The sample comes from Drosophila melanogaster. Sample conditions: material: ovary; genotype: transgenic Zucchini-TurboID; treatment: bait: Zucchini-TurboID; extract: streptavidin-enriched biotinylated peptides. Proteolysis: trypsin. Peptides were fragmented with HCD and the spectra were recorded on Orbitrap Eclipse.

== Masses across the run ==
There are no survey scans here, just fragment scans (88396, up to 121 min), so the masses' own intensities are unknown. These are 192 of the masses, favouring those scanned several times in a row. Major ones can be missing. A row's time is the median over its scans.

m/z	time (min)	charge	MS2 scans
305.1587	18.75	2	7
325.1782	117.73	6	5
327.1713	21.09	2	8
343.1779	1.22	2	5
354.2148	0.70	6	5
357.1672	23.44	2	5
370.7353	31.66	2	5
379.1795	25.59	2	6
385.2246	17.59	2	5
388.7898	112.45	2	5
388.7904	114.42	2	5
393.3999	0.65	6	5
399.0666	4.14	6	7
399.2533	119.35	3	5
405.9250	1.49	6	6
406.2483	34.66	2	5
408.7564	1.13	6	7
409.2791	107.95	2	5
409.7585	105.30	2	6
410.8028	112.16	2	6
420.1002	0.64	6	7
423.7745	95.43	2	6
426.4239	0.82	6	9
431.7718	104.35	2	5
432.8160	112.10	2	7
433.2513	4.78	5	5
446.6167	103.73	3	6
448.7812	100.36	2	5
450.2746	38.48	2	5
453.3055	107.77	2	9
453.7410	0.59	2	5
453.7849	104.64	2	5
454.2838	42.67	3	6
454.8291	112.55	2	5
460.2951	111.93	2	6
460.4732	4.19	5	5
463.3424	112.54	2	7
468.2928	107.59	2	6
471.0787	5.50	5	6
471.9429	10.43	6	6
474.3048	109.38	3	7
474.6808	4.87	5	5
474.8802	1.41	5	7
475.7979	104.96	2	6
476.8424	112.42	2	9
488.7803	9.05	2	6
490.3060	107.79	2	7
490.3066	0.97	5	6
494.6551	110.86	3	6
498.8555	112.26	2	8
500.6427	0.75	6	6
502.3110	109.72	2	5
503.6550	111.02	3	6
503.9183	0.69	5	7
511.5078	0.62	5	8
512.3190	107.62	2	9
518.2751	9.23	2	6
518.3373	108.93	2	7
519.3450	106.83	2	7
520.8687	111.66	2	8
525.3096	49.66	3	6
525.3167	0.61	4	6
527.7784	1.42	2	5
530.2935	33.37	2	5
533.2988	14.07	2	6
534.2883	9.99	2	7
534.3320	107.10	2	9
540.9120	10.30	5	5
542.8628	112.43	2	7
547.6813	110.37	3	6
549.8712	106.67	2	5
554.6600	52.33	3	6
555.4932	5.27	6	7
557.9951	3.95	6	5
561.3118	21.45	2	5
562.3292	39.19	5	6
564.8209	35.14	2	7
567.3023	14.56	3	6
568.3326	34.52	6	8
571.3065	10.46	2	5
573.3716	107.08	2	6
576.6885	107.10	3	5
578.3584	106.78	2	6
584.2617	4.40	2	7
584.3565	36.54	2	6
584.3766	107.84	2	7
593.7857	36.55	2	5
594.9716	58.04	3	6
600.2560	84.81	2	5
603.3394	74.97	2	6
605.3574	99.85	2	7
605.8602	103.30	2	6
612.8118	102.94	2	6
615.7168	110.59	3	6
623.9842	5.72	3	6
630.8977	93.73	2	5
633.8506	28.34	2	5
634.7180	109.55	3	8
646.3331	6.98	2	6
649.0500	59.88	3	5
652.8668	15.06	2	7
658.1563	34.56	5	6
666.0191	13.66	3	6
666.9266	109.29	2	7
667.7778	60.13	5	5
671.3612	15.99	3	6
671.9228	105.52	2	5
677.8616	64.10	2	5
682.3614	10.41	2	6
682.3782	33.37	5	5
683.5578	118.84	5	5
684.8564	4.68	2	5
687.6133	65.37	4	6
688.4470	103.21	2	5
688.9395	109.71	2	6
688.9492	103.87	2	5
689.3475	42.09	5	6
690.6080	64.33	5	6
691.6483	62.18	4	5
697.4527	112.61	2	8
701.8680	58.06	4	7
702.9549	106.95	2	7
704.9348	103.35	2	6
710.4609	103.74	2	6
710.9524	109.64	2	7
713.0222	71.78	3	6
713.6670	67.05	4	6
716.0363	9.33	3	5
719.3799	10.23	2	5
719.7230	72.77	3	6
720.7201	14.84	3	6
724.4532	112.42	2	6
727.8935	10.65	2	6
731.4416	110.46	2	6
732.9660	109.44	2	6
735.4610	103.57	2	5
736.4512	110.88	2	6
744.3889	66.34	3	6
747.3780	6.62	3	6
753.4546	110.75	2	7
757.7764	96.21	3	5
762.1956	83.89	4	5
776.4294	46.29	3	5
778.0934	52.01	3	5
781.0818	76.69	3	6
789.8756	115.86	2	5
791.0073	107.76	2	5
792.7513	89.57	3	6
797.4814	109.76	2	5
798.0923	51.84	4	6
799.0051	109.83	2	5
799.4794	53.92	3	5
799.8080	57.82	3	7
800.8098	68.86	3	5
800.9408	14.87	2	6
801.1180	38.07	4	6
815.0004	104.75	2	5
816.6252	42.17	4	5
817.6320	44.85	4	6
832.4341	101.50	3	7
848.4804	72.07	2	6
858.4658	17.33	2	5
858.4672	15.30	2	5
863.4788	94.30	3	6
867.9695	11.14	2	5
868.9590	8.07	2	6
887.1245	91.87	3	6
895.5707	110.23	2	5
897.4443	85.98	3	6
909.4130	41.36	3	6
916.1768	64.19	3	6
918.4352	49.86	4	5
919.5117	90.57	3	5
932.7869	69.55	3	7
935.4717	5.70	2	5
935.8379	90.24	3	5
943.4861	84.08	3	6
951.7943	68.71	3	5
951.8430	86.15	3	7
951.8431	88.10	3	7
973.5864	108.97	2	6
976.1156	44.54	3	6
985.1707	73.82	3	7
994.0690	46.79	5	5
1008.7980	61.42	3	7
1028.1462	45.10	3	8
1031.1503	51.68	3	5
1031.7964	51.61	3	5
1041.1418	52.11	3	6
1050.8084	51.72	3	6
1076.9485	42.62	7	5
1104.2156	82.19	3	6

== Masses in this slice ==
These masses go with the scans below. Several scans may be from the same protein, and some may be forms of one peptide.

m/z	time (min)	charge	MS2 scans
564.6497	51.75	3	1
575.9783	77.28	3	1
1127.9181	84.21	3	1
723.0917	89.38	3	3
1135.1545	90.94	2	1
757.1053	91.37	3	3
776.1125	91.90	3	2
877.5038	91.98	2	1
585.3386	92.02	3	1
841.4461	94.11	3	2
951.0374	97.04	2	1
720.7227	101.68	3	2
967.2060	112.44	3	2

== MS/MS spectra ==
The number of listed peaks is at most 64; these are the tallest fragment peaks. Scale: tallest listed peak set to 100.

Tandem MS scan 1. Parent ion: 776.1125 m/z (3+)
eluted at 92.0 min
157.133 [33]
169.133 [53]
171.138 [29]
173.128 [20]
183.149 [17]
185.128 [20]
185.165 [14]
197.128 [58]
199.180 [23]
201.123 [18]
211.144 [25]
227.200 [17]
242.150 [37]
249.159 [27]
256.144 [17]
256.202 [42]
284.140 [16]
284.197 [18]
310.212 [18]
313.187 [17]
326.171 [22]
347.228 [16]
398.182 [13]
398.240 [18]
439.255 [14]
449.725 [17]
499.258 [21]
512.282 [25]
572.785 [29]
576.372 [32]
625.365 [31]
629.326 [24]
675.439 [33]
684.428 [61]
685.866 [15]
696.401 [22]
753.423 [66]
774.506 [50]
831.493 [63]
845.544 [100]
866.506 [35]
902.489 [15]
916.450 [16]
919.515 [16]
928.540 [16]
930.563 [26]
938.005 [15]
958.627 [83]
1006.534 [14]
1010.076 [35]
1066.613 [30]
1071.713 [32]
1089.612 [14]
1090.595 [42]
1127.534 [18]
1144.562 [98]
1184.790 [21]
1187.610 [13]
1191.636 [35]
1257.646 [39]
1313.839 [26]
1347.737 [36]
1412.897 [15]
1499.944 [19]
Proposed sequence: (+57.02)-IINGGIAGIIGVTC(+57.02)VFPLDLVK - 0.70 or something unlisted - 0.30
Source protein: Mitochondrial glutamate carrier 2 (GC1, Q9VGF7), if the peptide is right
Peaks accounted for:
  684.428 y6
  831.493 y7 +F
  930.563 y8 +V
  1090.595 y9 +C(+57.02)
  1191.636 y10 +T
  1347.737 y12 +GV
  284.197 b2 +(+57.02)-II
  398.240 b3 +N
  512.282 b5 +GG
  625.365 b6 +I
  696.401 b7 +A
  753.423 b8 +G
  866.506 b9 +I
  256.202 a2
  242.150 int. GIA
  326.171 int. PLD
  439.255 int. PLDL

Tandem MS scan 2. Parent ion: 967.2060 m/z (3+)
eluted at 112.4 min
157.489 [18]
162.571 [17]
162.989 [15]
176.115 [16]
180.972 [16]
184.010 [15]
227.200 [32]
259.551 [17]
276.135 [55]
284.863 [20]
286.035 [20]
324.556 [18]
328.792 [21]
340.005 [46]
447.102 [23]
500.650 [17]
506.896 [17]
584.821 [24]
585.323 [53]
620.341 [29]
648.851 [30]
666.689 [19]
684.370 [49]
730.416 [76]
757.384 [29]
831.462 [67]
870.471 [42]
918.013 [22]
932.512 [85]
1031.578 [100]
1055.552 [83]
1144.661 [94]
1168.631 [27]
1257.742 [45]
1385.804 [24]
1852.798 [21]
Proposed sequence: LPLTSQMVAGGLAGAFQIIVTTPMELLK - 0.90
Source protein: Mitochondrial glutamate carrier 2 (GC1, Q9VGF7)
Peaks accounted for:
  730.416 y6
  831.462 y7 +T
  932.512 y8 +T
  1031.578 y9 +V
  1144.661 y10 +I
  1257.742 y11 +I
  1385.804 y12 +Q
  870.471 b8
  1055.552 b11 +AGG
  1168.631 b12 +L
  276.135 int. FQ

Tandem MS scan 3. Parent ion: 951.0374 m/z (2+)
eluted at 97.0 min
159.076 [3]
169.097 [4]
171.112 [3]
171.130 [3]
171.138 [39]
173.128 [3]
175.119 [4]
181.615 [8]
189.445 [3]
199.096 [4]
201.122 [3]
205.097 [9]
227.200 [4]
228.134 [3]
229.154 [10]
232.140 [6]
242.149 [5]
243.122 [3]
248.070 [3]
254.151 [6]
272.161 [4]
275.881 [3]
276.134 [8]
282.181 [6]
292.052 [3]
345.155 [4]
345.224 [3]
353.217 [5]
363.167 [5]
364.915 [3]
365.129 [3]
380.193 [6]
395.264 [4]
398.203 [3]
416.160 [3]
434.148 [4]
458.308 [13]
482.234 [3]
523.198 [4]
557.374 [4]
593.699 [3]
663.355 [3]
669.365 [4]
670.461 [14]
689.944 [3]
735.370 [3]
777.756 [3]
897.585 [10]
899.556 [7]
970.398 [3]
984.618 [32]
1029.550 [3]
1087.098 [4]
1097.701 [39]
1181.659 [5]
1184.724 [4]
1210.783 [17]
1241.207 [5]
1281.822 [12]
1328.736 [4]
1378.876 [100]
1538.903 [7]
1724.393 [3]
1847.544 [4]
Proposed sequence: FGASC(+57.02)PALLSNILVLLGR - 0.99
Source protein: Coatomer subunit gamma (gammaCOP, Q8I0G5)
Peaks accounted for:
  175.119 y1 +R
  232.140 y2 +G
  345.224 y3 +L
  458.308 y4 +L
  557.374 y5 +V
  670.461 y6 +L
  897.585 y8 +NI
  984.618 y9 +S
  1097.701 y10 +L
  1210.783 y11 +L
  1281.822 y12 +A
  1378.876 y13 +P
  689.944 y13^2
  1538.903 y14 +C(+57.02)
  205.097 b2 +FG
  276.134 b3 +A
  363.167 b4 +S
  523.198 b5 +C(+57.02)
  345.155 b4-18
  159.076 int. AS
  169.097 int. PA
  171.112 int. LG
  173.128 int. LS-28
  201.122 int. LS
  228.134 int. NI
  248.070 int. SC(+57.02)
  282.181 int. PAL
  395.264 int. PALL
  416.160 int. ASC(+57.02)P

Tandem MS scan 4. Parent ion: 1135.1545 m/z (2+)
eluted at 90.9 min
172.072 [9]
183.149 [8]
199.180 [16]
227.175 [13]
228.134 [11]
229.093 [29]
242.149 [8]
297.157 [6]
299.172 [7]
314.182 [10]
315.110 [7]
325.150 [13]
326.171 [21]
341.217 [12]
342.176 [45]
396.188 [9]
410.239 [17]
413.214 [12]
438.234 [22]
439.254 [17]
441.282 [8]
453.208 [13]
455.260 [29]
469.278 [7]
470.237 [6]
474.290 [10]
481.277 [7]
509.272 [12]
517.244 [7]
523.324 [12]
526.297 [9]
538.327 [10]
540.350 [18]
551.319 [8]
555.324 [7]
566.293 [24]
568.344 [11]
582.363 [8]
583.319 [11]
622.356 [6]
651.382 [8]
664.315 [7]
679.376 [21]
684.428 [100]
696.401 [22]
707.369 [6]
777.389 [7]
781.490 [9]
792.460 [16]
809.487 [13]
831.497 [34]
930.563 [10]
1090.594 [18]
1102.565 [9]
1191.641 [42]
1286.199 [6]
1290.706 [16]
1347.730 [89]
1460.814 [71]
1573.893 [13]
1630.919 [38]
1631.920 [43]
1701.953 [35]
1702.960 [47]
Proposed sequence: IINGGIAGIIGVTC(+57.02)VFPLDLVK - 0.99
Source protein: Mitochondrial glutamate carrier 2 (GC1, Q9VGF7)
Peaks accounted for:
  474.290 y4
  684.428 y6 +PL
  831.497 y7 +F
  930.563 y8 +V
  1090.594 y9 +C(+57.02)
  1191.641 y10 +T
  1290.706 y11 +V
  1347.730 y12 +G
  1460.814 y13 +I
  1573.893 y14 +I
  1630.919 y15 +G
  1701.953 y16 +A
  227.175 b2 +II
  341.217 b3 +N
  455.260 b5 +GG
  568.344 b6 +I
  696.401 b8 +AG
  809.487 b9 +I
  438.234 b5-17
  551.319 b6-17
  622.356 b7-17
  679.376 b8-17
  792.460 b9-17
  199.180 a2
  540.350 a6
  781.490 a9
  172.072 int. NG
  228.134 int. IN
  229.093 int. NGG
  242.149 int. GIA
  299.172 int. GGIA
  326.171 int. PLD
  342.176 int. INGG
  439.254 int. PLDL
  1631.920 y15 iso1
  1702.960 y16 iso1

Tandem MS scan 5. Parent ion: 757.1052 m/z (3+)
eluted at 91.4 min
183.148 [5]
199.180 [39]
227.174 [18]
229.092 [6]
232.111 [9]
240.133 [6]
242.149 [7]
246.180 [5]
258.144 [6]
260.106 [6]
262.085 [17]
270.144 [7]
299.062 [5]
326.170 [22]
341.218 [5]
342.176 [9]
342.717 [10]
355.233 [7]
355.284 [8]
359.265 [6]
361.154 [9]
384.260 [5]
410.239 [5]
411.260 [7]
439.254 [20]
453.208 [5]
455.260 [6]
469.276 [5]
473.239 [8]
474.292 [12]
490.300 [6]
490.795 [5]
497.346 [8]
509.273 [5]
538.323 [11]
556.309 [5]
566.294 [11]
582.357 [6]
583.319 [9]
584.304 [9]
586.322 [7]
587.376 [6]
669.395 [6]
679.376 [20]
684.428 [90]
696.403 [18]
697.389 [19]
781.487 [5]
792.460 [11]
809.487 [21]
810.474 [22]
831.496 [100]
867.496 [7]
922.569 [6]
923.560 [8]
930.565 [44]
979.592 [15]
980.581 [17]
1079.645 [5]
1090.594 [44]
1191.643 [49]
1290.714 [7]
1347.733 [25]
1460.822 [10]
The same neutral mass as scan 4, at another charge and at about the same time. Recurring here: scan 4's y6, y7, y8, y9, y10, y11, y12 and y13.
Proposed sequence: IINGGIAGIIGVTC(+57.02)VFPLDLVK - 0.99
Source protein: Mitochondrial glutamate carrier 2 (GC1, Q9VGF7)
Peaks accounted for:
  246.180 y2 +VK
  359.265 y3 +L
  474.292 y4 +D
  587.376 y5 +L
  684.428 y6 +P
  342.717 y6^2
  831.496 y7 +F
  930.565 y8 +V
  1090.594 y9 +C(+57.02)
  1191.643 y10 +T
  1290.714 y11 +V
  1347.733 y12 +G
  1460.822 y13 +I
  227.174 b2 +II
  341.218 b3 +N
  455.260 b5 +GG
  696.403 b8 +IAG
  809.487 b9 +I
  922.569 b10 +I
  979.592 b11 +G
  679.376 b8-17
  792.460 b9-17
  199.180 a2
  781.487 a9
  229.092 int. NGG
  232.111 int. C(+57.02)V-28
  240.133 int. GVT-18
  242.149 int. GIA
  258.144 int. GVT
  260.106 int. C(+57.02)V
  262.085 int. TC(+57.02)
  326.170 int. PLD
  342.176 int. INGG
  355.233 int. IAGI
  361.154 int. VTC(+57.02)
  439.254 int. PLDL
  473.239 int. FPLD
  538.323 int. PLDLV

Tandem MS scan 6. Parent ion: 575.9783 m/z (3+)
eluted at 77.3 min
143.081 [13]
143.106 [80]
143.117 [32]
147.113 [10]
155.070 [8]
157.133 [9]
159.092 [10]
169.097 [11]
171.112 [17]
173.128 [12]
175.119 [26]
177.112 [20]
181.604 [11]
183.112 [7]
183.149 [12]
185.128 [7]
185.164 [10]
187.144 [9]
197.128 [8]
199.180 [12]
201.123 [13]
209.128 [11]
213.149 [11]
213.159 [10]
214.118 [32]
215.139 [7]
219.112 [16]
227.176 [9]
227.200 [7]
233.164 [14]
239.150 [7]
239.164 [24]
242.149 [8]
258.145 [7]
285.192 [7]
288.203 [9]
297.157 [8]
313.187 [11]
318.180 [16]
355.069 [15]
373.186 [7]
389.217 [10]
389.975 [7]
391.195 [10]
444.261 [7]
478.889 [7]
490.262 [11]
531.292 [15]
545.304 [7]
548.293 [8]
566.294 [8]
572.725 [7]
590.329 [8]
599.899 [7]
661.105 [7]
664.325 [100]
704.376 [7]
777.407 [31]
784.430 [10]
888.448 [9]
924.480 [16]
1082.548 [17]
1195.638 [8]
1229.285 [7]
Proposed sequence: AAAVFALGTFISSVTDR - 0.99
Source protein: MIP06744p (raptor-RA, C3KKC3)
Peaks accounted for:
  175.119 y1 +R
  391.195 y3 +TD
  490.262 y4 +V
  664.325 y6 +SS
  777.407 y7 +I
  924.480 y8 +F
  1082.548 y10 +GT
  1195.638 y11 +L
  143.081 b2 +AA
  214.118 b3 +A
  313.187 b4 +V
  531.292 b6 +FA
  373.186 y3-18
  784.430 b9-18
  285.192 a4
  242.149 int. AAV
  318.180 int. AVF
  389.217 int. AAVF

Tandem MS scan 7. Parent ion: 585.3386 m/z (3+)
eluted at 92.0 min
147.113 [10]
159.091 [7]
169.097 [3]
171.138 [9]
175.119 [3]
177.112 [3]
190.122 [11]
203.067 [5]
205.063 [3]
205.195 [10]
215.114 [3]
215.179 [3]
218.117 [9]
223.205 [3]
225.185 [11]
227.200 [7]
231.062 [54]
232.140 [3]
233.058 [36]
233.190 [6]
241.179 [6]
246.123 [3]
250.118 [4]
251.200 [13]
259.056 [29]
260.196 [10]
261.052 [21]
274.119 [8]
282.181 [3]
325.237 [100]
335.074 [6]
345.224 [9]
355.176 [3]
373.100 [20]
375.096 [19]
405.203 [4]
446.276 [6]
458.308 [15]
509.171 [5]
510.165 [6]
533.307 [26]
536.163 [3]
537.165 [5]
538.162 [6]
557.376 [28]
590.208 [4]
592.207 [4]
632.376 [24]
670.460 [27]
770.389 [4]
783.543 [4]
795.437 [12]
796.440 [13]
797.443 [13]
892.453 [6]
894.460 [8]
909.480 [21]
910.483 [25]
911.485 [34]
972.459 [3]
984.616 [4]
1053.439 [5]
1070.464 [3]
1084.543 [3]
Against scan 3, this peptide measures about 147.07 Da lighter. The peaks in common include that scan's y1, y2, y3, y4, y5, y6 and y9.
Proposed sequence: GASC(+57.02)PALLSNILVLLGR - 0.90
Source protein: Coatomer subunit gamma (gammaCOP, Q8I0G5)
Peaks accounted for:
  175.119 y1 +R
  232.140 y2 +G
  345.224 y3 +L
  458.308 y4 +L
  557.376 y5 +V
  670.460 y6 +L
  783.543 y7 +I
  984.616 y9 +SN
  770.389 b8
  1084.543 b11 +SNI
  215.114 y2-17

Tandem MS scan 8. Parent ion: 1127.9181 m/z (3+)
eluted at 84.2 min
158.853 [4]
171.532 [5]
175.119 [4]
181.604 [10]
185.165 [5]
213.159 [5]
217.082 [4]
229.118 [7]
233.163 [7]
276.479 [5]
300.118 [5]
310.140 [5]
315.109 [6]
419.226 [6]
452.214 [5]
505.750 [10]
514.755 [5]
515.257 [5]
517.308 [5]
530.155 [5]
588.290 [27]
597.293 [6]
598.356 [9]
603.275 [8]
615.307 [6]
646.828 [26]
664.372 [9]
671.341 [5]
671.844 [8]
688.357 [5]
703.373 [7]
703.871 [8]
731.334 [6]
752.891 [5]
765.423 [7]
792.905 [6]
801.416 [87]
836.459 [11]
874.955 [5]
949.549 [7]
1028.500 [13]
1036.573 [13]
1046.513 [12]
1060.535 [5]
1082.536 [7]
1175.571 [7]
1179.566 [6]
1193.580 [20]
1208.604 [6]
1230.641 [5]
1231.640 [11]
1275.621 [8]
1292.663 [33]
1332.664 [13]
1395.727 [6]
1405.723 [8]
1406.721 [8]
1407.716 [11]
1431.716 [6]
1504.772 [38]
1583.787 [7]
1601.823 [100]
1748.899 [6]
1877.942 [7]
Proposed sequence: LPYNDLQTTFVIVEFPPDAANSIATFGATLR - 0.98
Source protein: Coatomer subunit gamma (gammaCOP, Q8I0G5)
Peaks accounted for:
  175.119 y1 +R
  517.308 y5
  664.372 y6 +F
  765.423 y7 +T
  836.459 y8 +A
  949.549 y9 +I
  1036.573 y10 +S
  1407.716 y14
  1504.772 y15 +P
  752.891 y15^2
  1601.823 y16 +P
  801.416 y16^2
  1748.899 y17 +F
  874.955 y17^2
  603.275 b5
  1046.513 b9
  1193.580 b10 +F
  1292.663 b11 +V
  1405.723 b12 +I
  1877.942 b16
  792.905 y16-17^2
  1028.500 b9-18
  1175.571 b10-18
  1275.621 b11-17
  185.165 int. VI-28
  213.159 int. VI
  229.118 int. DL
  310.140 int. PPD
  452.214 int. PPDAA
  731.334 int. PYNDLQ
  1406.721 b12 iso1

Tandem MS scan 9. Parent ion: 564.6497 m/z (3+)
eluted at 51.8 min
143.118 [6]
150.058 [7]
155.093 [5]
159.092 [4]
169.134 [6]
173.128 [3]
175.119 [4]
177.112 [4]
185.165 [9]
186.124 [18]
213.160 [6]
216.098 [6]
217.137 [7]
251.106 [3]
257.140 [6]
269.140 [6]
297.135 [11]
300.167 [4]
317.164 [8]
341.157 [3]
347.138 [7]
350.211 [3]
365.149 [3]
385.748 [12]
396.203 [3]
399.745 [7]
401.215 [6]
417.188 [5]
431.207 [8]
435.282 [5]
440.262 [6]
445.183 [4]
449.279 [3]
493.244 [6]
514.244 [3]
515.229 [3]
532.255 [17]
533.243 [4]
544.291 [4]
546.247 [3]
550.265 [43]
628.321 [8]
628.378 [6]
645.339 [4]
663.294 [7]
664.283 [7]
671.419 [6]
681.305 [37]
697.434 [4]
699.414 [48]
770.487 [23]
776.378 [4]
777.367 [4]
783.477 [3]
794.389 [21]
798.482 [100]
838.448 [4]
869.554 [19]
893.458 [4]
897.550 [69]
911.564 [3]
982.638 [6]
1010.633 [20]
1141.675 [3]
Proposed sequence: no confident match

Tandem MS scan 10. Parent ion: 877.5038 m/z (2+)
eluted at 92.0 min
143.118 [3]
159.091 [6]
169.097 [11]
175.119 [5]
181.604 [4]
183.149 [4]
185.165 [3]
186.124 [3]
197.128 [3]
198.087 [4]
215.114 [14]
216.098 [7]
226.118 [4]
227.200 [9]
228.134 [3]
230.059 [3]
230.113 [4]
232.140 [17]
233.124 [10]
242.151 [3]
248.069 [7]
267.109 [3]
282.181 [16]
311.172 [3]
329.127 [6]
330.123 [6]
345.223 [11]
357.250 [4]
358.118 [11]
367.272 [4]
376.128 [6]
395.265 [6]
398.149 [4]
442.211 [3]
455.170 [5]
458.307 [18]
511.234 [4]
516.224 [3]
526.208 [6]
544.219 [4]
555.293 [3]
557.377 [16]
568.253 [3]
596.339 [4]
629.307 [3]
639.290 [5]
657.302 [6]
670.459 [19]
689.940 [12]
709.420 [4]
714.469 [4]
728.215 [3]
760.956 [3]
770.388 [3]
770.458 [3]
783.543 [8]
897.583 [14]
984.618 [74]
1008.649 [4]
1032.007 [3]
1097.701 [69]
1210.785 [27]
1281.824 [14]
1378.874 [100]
Same neutral mass as scan 7, in a different charge state and at about the same time. The peaks in common include that scan's y1, y2, y3, y4, y5, y6, y7 and y9.
Proposed sequence: GASC(+57.02)PALLSNILVLLGR - 0.99
Source protein: Coatomer subunit gamma (gammaCOP, Q8I0G5)
Peaks accounted for:
  175.119 y1 +R
  232.140 y2 +G
  345.223 y3 +L
  458.307 y4 +L
  557.377 y5 +V
  670.459 y6 +L
  783.543 y7 +I
  897.583 y8 +N
  984.618 y9 +S
  1097.701 y10 +L
  1210.785 y11 +L
  1281.824 y12 +A
  1378.874 y13 +P
  689.940 y13^2
  216.098 b3 +GAS
  376.128 b4 +C(+57.02)
  544.219 b6 +PA
  657.302 b7 +L
  770.388 b8 +L
  215.114 y2-17
  760.956 y14-18^2
  198.087 b3-18
  358.118 b4-18
  455.170 b5-18
  526.208 b6-18
  639.290 b7-18
  516.224 a6
  629.307 a7
  169.097 int. PA
  228.134 int. NI
  230.059 int. SC(+57.02)-18
  248.069 int. SC(+57.02)
  282.181 int. PAL
  329.127 int. C(+57.02)PA
  395.265 int. PALL
  442.211 int. C(+57.02)PAL
  596.339 int. PALLSN

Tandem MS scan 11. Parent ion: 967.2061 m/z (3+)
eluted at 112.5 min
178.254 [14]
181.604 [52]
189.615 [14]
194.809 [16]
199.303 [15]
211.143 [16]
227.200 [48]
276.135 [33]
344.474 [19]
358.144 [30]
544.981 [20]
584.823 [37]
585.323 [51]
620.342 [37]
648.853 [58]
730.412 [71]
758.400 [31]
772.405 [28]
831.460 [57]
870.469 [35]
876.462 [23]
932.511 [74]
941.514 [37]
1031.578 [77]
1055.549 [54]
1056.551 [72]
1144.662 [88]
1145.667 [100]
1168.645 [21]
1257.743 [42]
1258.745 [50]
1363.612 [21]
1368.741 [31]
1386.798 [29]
The same precursor as scan 2 and at about the same time. Recurring here: that scan's b11, b12, y6, y7, y8, y9, y10 and y11.
Proposed sequence: LPLTSQMVAGGLAGAFQIIVTTPMELLK - 0.90
Source protein: Mitochondrial glutamate carrier 2 (GC1, Q9VGF7)
Peaks accounted for:
  730.412 y6
  831.460 y7 +T
  932.511 y8 +T
  1031.578 y9 +V
  1144.662 y10 +I
  1257.743 y11 +I
  211.143 b2 +LP
  870.469 b8
  941.514 b9 +A
  1055.549 b11 +GG
  1168.645 b12 +L
  276.135 int. FQ
  358.144 int. PME
  1056.551 b11 iso1
  1145.667 y10 iso1
  1258.745 y11 iso1

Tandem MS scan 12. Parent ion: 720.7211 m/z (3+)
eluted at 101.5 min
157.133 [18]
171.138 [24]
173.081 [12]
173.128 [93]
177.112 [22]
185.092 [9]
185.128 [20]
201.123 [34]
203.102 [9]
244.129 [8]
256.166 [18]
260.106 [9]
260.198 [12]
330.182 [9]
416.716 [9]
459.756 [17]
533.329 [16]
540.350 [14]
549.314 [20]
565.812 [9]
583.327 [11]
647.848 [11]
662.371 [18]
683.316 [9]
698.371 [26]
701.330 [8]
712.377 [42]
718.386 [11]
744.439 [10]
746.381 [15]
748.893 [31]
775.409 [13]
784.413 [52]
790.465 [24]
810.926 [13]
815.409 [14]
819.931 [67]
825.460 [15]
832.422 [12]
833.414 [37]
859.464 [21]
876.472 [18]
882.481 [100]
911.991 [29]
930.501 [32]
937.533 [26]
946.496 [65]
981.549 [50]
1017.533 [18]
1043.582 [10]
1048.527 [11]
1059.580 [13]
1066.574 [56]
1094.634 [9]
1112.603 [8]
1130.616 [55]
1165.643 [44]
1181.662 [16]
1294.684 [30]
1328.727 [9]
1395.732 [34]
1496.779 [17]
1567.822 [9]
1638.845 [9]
Proposed sequence: VC(+57.02)ATTSVLFSLVGLYFLNR - 0.99
Source protein: Protein KRTCAP2 homolog (CG31460, Q8INQ7)
Peaks accounted for:
  549.314 y4
  712.377 y5 +Y
  825.460 y6 +L
  882.481 y7 +G
  981.549 y8 +V
  1094.634 y9 +L
  1181.662 y10 +S
  1328.727 y11 +F
  260.106 b2 +VC(+57.02)
  832.422 b8
  701.330 b7-18

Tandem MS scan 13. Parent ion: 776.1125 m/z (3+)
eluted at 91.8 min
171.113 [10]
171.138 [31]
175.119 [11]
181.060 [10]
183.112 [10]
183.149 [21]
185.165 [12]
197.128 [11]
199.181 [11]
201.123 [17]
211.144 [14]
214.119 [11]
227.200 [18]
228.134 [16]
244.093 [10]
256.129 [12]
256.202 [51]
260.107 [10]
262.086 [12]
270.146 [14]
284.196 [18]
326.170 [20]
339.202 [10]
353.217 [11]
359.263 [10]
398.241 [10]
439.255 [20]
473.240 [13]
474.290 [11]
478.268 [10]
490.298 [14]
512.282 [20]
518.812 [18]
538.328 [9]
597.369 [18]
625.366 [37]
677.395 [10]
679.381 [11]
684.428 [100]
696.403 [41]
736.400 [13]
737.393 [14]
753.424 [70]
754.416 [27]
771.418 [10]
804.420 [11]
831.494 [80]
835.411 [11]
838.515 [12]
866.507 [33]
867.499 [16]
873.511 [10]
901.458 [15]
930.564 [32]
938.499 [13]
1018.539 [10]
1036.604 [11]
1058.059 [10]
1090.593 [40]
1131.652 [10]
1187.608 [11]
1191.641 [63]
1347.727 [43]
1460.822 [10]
Against scan 4, the neutral mass is about 57.02 Da heavier. Recurring here: that scan's y4, y6, y7, y8, y9, y10, y12 and y13. Shifted by that mass: scan 4's b2 to 284.196, b3 to 398.241, b5 to 512.282, b6 to 625.366, b8 to 753.424.
Proposed sequence: (+57.02)-IINGGIAGIIGVTC(+57.02)VFPLDLVK - 0.85 or something unlisted - 0.15
Source protein: Mitochondrial glutamate carrier 2 (GC1, Q9VGF7)
Peaks accounted for:
  359.263 y3 +LVK
  474.290 y4 +D
  684.428 y6 +PL
  831.494 y7 +F
  930.564 y8 +V
  1090.593 y9 +C(+57.02)
  1191.641 y10 +T
  1347.727 y12 +GV
  1460.822 y13 +I
  171.113 b1 +(+57.02)-I
  284.196 b2 +I
  398.241 b3 +N
  512.282 b5 +GG
  625.366 b6 +I
  696.403 b7 +A
  753.424 b8 +G
  866.507 b9 +I
  1036.604 b11 +IG
  679.381 b7-17
  736.400 b8-17
  256.202 a2
  597.369 a6
  838.515 a9
  183.112 int. VT-18
  183.149 int. PL-28
  201.123 int. VT
  211.144 int. PL
  228.134 int. IN
  260.107 int. C(+57.02)V
  262.086 int. TC(+57.02)
  326.170 int. PLD
  439.255 int. PLDL
  473.240 int. FPLD

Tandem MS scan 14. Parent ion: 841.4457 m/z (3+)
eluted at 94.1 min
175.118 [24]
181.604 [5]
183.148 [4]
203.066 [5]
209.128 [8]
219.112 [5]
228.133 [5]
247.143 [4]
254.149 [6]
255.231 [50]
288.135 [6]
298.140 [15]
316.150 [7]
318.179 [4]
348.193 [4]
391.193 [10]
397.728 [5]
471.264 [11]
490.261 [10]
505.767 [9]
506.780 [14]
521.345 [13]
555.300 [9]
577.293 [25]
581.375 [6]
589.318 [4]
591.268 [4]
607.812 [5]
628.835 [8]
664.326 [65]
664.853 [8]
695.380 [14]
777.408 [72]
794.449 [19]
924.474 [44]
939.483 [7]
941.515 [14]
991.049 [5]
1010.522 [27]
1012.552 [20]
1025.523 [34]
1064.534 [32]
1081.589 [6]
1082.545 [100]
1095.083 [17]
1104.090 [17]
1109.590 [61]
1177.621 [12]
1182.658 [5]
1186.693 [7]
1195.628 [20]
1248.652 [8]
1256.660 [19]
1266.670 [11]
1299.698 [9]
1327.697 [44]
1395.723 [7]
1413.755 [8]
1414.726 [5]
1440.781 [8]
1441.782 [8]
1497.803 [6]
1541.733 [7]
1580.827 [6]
Against scan 6, the neutral mass is about 796.40 Da heavier. Shared peaks include scan 6's y1, y3, y4, y6, y7, y8, y10 and y11. Moved by the same mass: that scan's b2 to 939.483 (b9 here), b3 to 1010.522 (b10 here), b4 to 1109.590 (b11 here), b6 to 1327.697 (b13 here).
Proposed sequence: DSIPEVRAAAVFALGTFISSVTDR - 0.99
Source protein: MIP06744p (raptor-RA, C3KKC3)
Peaks accounted for:
  175.118 y1 +R
  391.193 y3 +TD
  490.261 y4 +V
  577.293 y5 +S
  664.326 y6 +S
  777.408 y7 +I
  924.474 y8 +F
  1025.523 y9 +T
  1082.545 y10 +G
  1195.628 y11 +L
  1266.670 y12 +A
  941.515 y18^2
  991.049 y19^2 +V
  1104.090 y21^2 +PE
  203.066 b2 +DS
  316.150 b3 +I
  939.483 b9
  1010.522 b10 +A
  505.767 b10^2
  1109.590 b11 +V
  555.300 b11^2
  1256.660 b12 +F
  628.835 b12^2
  1327.697 b13 +A
  1440.781 b14 +L
  1497.803 b15 +G
  1064.534 y10-18
  1177.621 y11-18
  589.318 y11-18^2
  1248.652 y12-18
  1395.723 y13-18
  1095.083 y21-18^2
  298.140 b3-18
  1580.827 b16-18
  1299.698 a13
  219.112 int. FA
  247.143 int. VF
  318.179 int. AVF
  348.193 int. FIS
  1441.782 b14 iso1

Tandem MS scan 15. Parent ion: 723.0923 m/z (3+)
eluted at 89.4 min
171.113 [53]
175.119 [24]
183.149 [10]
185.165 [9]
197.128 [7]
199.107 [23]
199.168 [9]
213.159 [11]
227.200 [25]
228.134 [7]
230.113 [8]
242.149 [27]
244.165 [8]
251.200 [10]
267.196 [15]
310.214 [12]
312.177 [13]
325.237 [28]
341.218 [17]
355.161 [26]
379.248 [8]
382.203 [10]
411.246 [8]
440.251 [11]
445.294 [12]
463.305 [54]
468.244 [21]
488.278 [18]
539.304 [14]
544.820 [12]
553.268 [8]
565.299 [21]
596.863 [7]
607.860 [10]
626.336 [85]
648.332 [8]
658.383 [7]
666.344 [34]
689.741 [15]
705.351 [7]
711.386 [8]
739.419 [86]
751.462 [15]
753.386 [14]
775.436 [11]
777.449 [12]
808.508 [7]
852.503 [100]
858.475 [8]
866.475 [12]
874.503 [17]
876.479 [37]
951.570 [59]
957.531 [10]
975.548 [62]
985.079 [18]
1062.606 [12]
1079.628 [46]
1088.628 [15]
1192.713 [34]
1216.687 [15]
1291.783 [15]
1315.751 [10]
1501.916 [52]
Proposed sequence: TPPEQLPIVLQVLLSQVHR - 0.95
Source protein: MIP06744p (raptor-RA, C3KKC3)
Peaks accounted for:
  175.119 y1 +R
  312.177 y2 +H
  411.246 y3 +V
  539.304 y4 +Q
  626.336 y5 +S
  739.419 y6 +L
  852.503 y7 +L
  951.570 y8 +V
  1079.628 y9 +Q
  1192.713 y10 +L
  596.863 y10^2
  1291.783 y11 +V
  1501.916 y13 +PI
  751.462 y13^2
  985.079 y17^2
  199.107 b2 +TP
  666.344 b6
  876.479 b8 +PI
  975.548 b9 +V
  1088.628 b10 +L
  1216.687 b11 +Q
  1315.751 b12 +V
  1062.606 y9-17
  648.332 b6-18
  858.475 b8-18
  957.531 b9-18
  171.113 a2
  185.165 int. IV-28
  213.159 int. IV
  228.134 int. QV
  242.149 int. QL
  310.214 int. PIV
  341.218 int. VLQ
  355.161 int. PEQ
  468.244 int. PEQL
  565.299 int. PPEQL

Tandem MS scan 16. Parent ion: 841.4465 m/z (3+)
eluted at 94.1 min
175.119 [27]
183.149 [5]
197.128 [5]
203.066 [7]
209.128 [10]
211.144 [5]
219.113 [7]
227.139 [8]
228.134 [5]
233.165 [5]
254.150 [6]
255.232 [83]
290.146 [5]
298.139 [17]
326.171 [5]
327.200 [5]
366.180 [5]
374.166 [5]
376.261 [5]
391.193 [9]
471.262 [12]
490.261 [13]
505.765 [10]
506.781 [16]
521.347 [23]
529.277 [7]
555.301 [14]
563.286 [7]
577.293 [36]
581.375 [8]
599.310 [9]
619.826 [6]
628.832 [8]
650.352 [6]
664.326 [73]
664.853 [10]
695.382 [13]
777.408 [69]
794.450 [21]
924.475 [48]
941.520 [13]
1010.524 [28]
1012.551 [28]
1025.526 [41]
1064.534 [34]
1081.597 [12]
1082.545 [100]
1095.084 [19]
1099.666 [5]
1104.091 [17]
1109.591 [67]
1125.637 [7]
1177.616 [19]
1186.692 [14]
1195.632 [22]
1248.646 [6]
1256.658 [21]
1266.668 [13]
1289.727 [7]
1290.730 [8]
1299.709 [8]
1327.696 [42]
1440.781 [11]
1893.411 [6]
Same precursor as scan 14 and at about the same time. Recurring here: that scan's y6, y7, y8, y9, y10, y11, y12 and y21^2.
Proposed sequence: DSIPEVRAAAVFALGTFISSVTDR - 0.99
Source protein: MIP06744p (raptor-RA, C3KKC3)
Peaks accounted for:
  175.119 y1 +R
  290.146 y2 +D
  391.193 y3 +T
  490.261 y4 +V
  577.293 y5 +S
  664.326 y6 +S
  777.408 y7 +I
  924.475 y8 +F
  1025.526 y9 +T
  1082.545 y10 +G
  1195.632 y11 +L
  1266.668 y12 +A
  1104.091 y21^2
  203.066 b2 +DS
  1010.524 b10
  505.765 b10^2
  1109.591 b11 +V
  555.301 b11^2
  1256.658 b12 +F
  628.832 b12^2
  1327.696 b13 +A
  1440.781 b14 +L
  374.166 y3-17
  1064.534 y10-18
  1177.616 y11-18
  1248.646 y12-18
  1095.084 y21-18^2
  298.139 b3-18
  619.826 b12-18^2
  1081.597 a11
  1299.709 a13
  183.149 int. IP-28
  211.144 int. IP
  219.113 int. FA
  326.171 int. PEV

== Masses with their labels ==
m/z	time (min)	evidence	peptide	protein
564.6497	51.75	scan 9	not assigned	-
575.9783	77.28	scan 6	AAAVFALGTFISSVTDR	raptor-RA
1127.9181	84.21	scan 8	LPYNDLQTTFVIVEFPPDAANSIATFGATLR	gammaCOP
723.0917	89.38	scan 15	TPPEQLPIVLQVLLSQVHR	raptor-RA
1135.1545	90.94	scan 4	IINGGIAGIIGVTC(+57.02)VFPLDLVK	GC1
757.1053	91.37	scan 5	IINGGIAGIIGVTC(+57.02)VFPLDLVK	GC1
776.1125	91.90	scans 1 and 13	(+57.02)-IINGGIAGIIGVTC(+57.02)VFPLDLVK	GC1
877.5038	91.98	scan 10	GASC(+57.02)PALLSNILVLLGR	gammaCOP
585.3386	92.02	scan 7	GASC(+57.02)PALLSNILVLLGR	gammaCOP
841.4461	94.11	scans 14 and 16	DSIPEVRAAAVFALGTFISSVTDR	raptor-RA
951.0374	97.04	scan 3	FGASC(+57.02)PALLSNILVLLGR	gammaCOP
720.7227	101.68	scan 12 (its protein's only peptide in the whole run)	VC(+57.02)ATTSVLFSLVGLYFLNR	CG31460 (rests on one peptide)
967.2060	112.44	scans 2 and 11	LPLTSQMVAGGLAGAFQIIVTTPMELLK	GC1

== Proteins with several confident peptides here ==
- Scans 2, 4, 5, 11 and 13: 2 peptides of Mitochondrial glutamate carrier 2 (GC1, Q9VGF7). These scans cover residues 25-46 and 117-144 of its 321 residues. Scan 1 may belong here too.
- Scans 3, 7, 8 and 10: 3 peptides of Coatomer subunit gamma (gammaCOP, Q8I0G5). These scans cover residues 507-524 and 705-735 of its 883 residues.
- Scans 6, 14, 15 and 16: 3 peptides of MIP06744p (raptor-RA, C3KKC3). These scans cover residues 607-625 and 787-810 of its 1621 residues.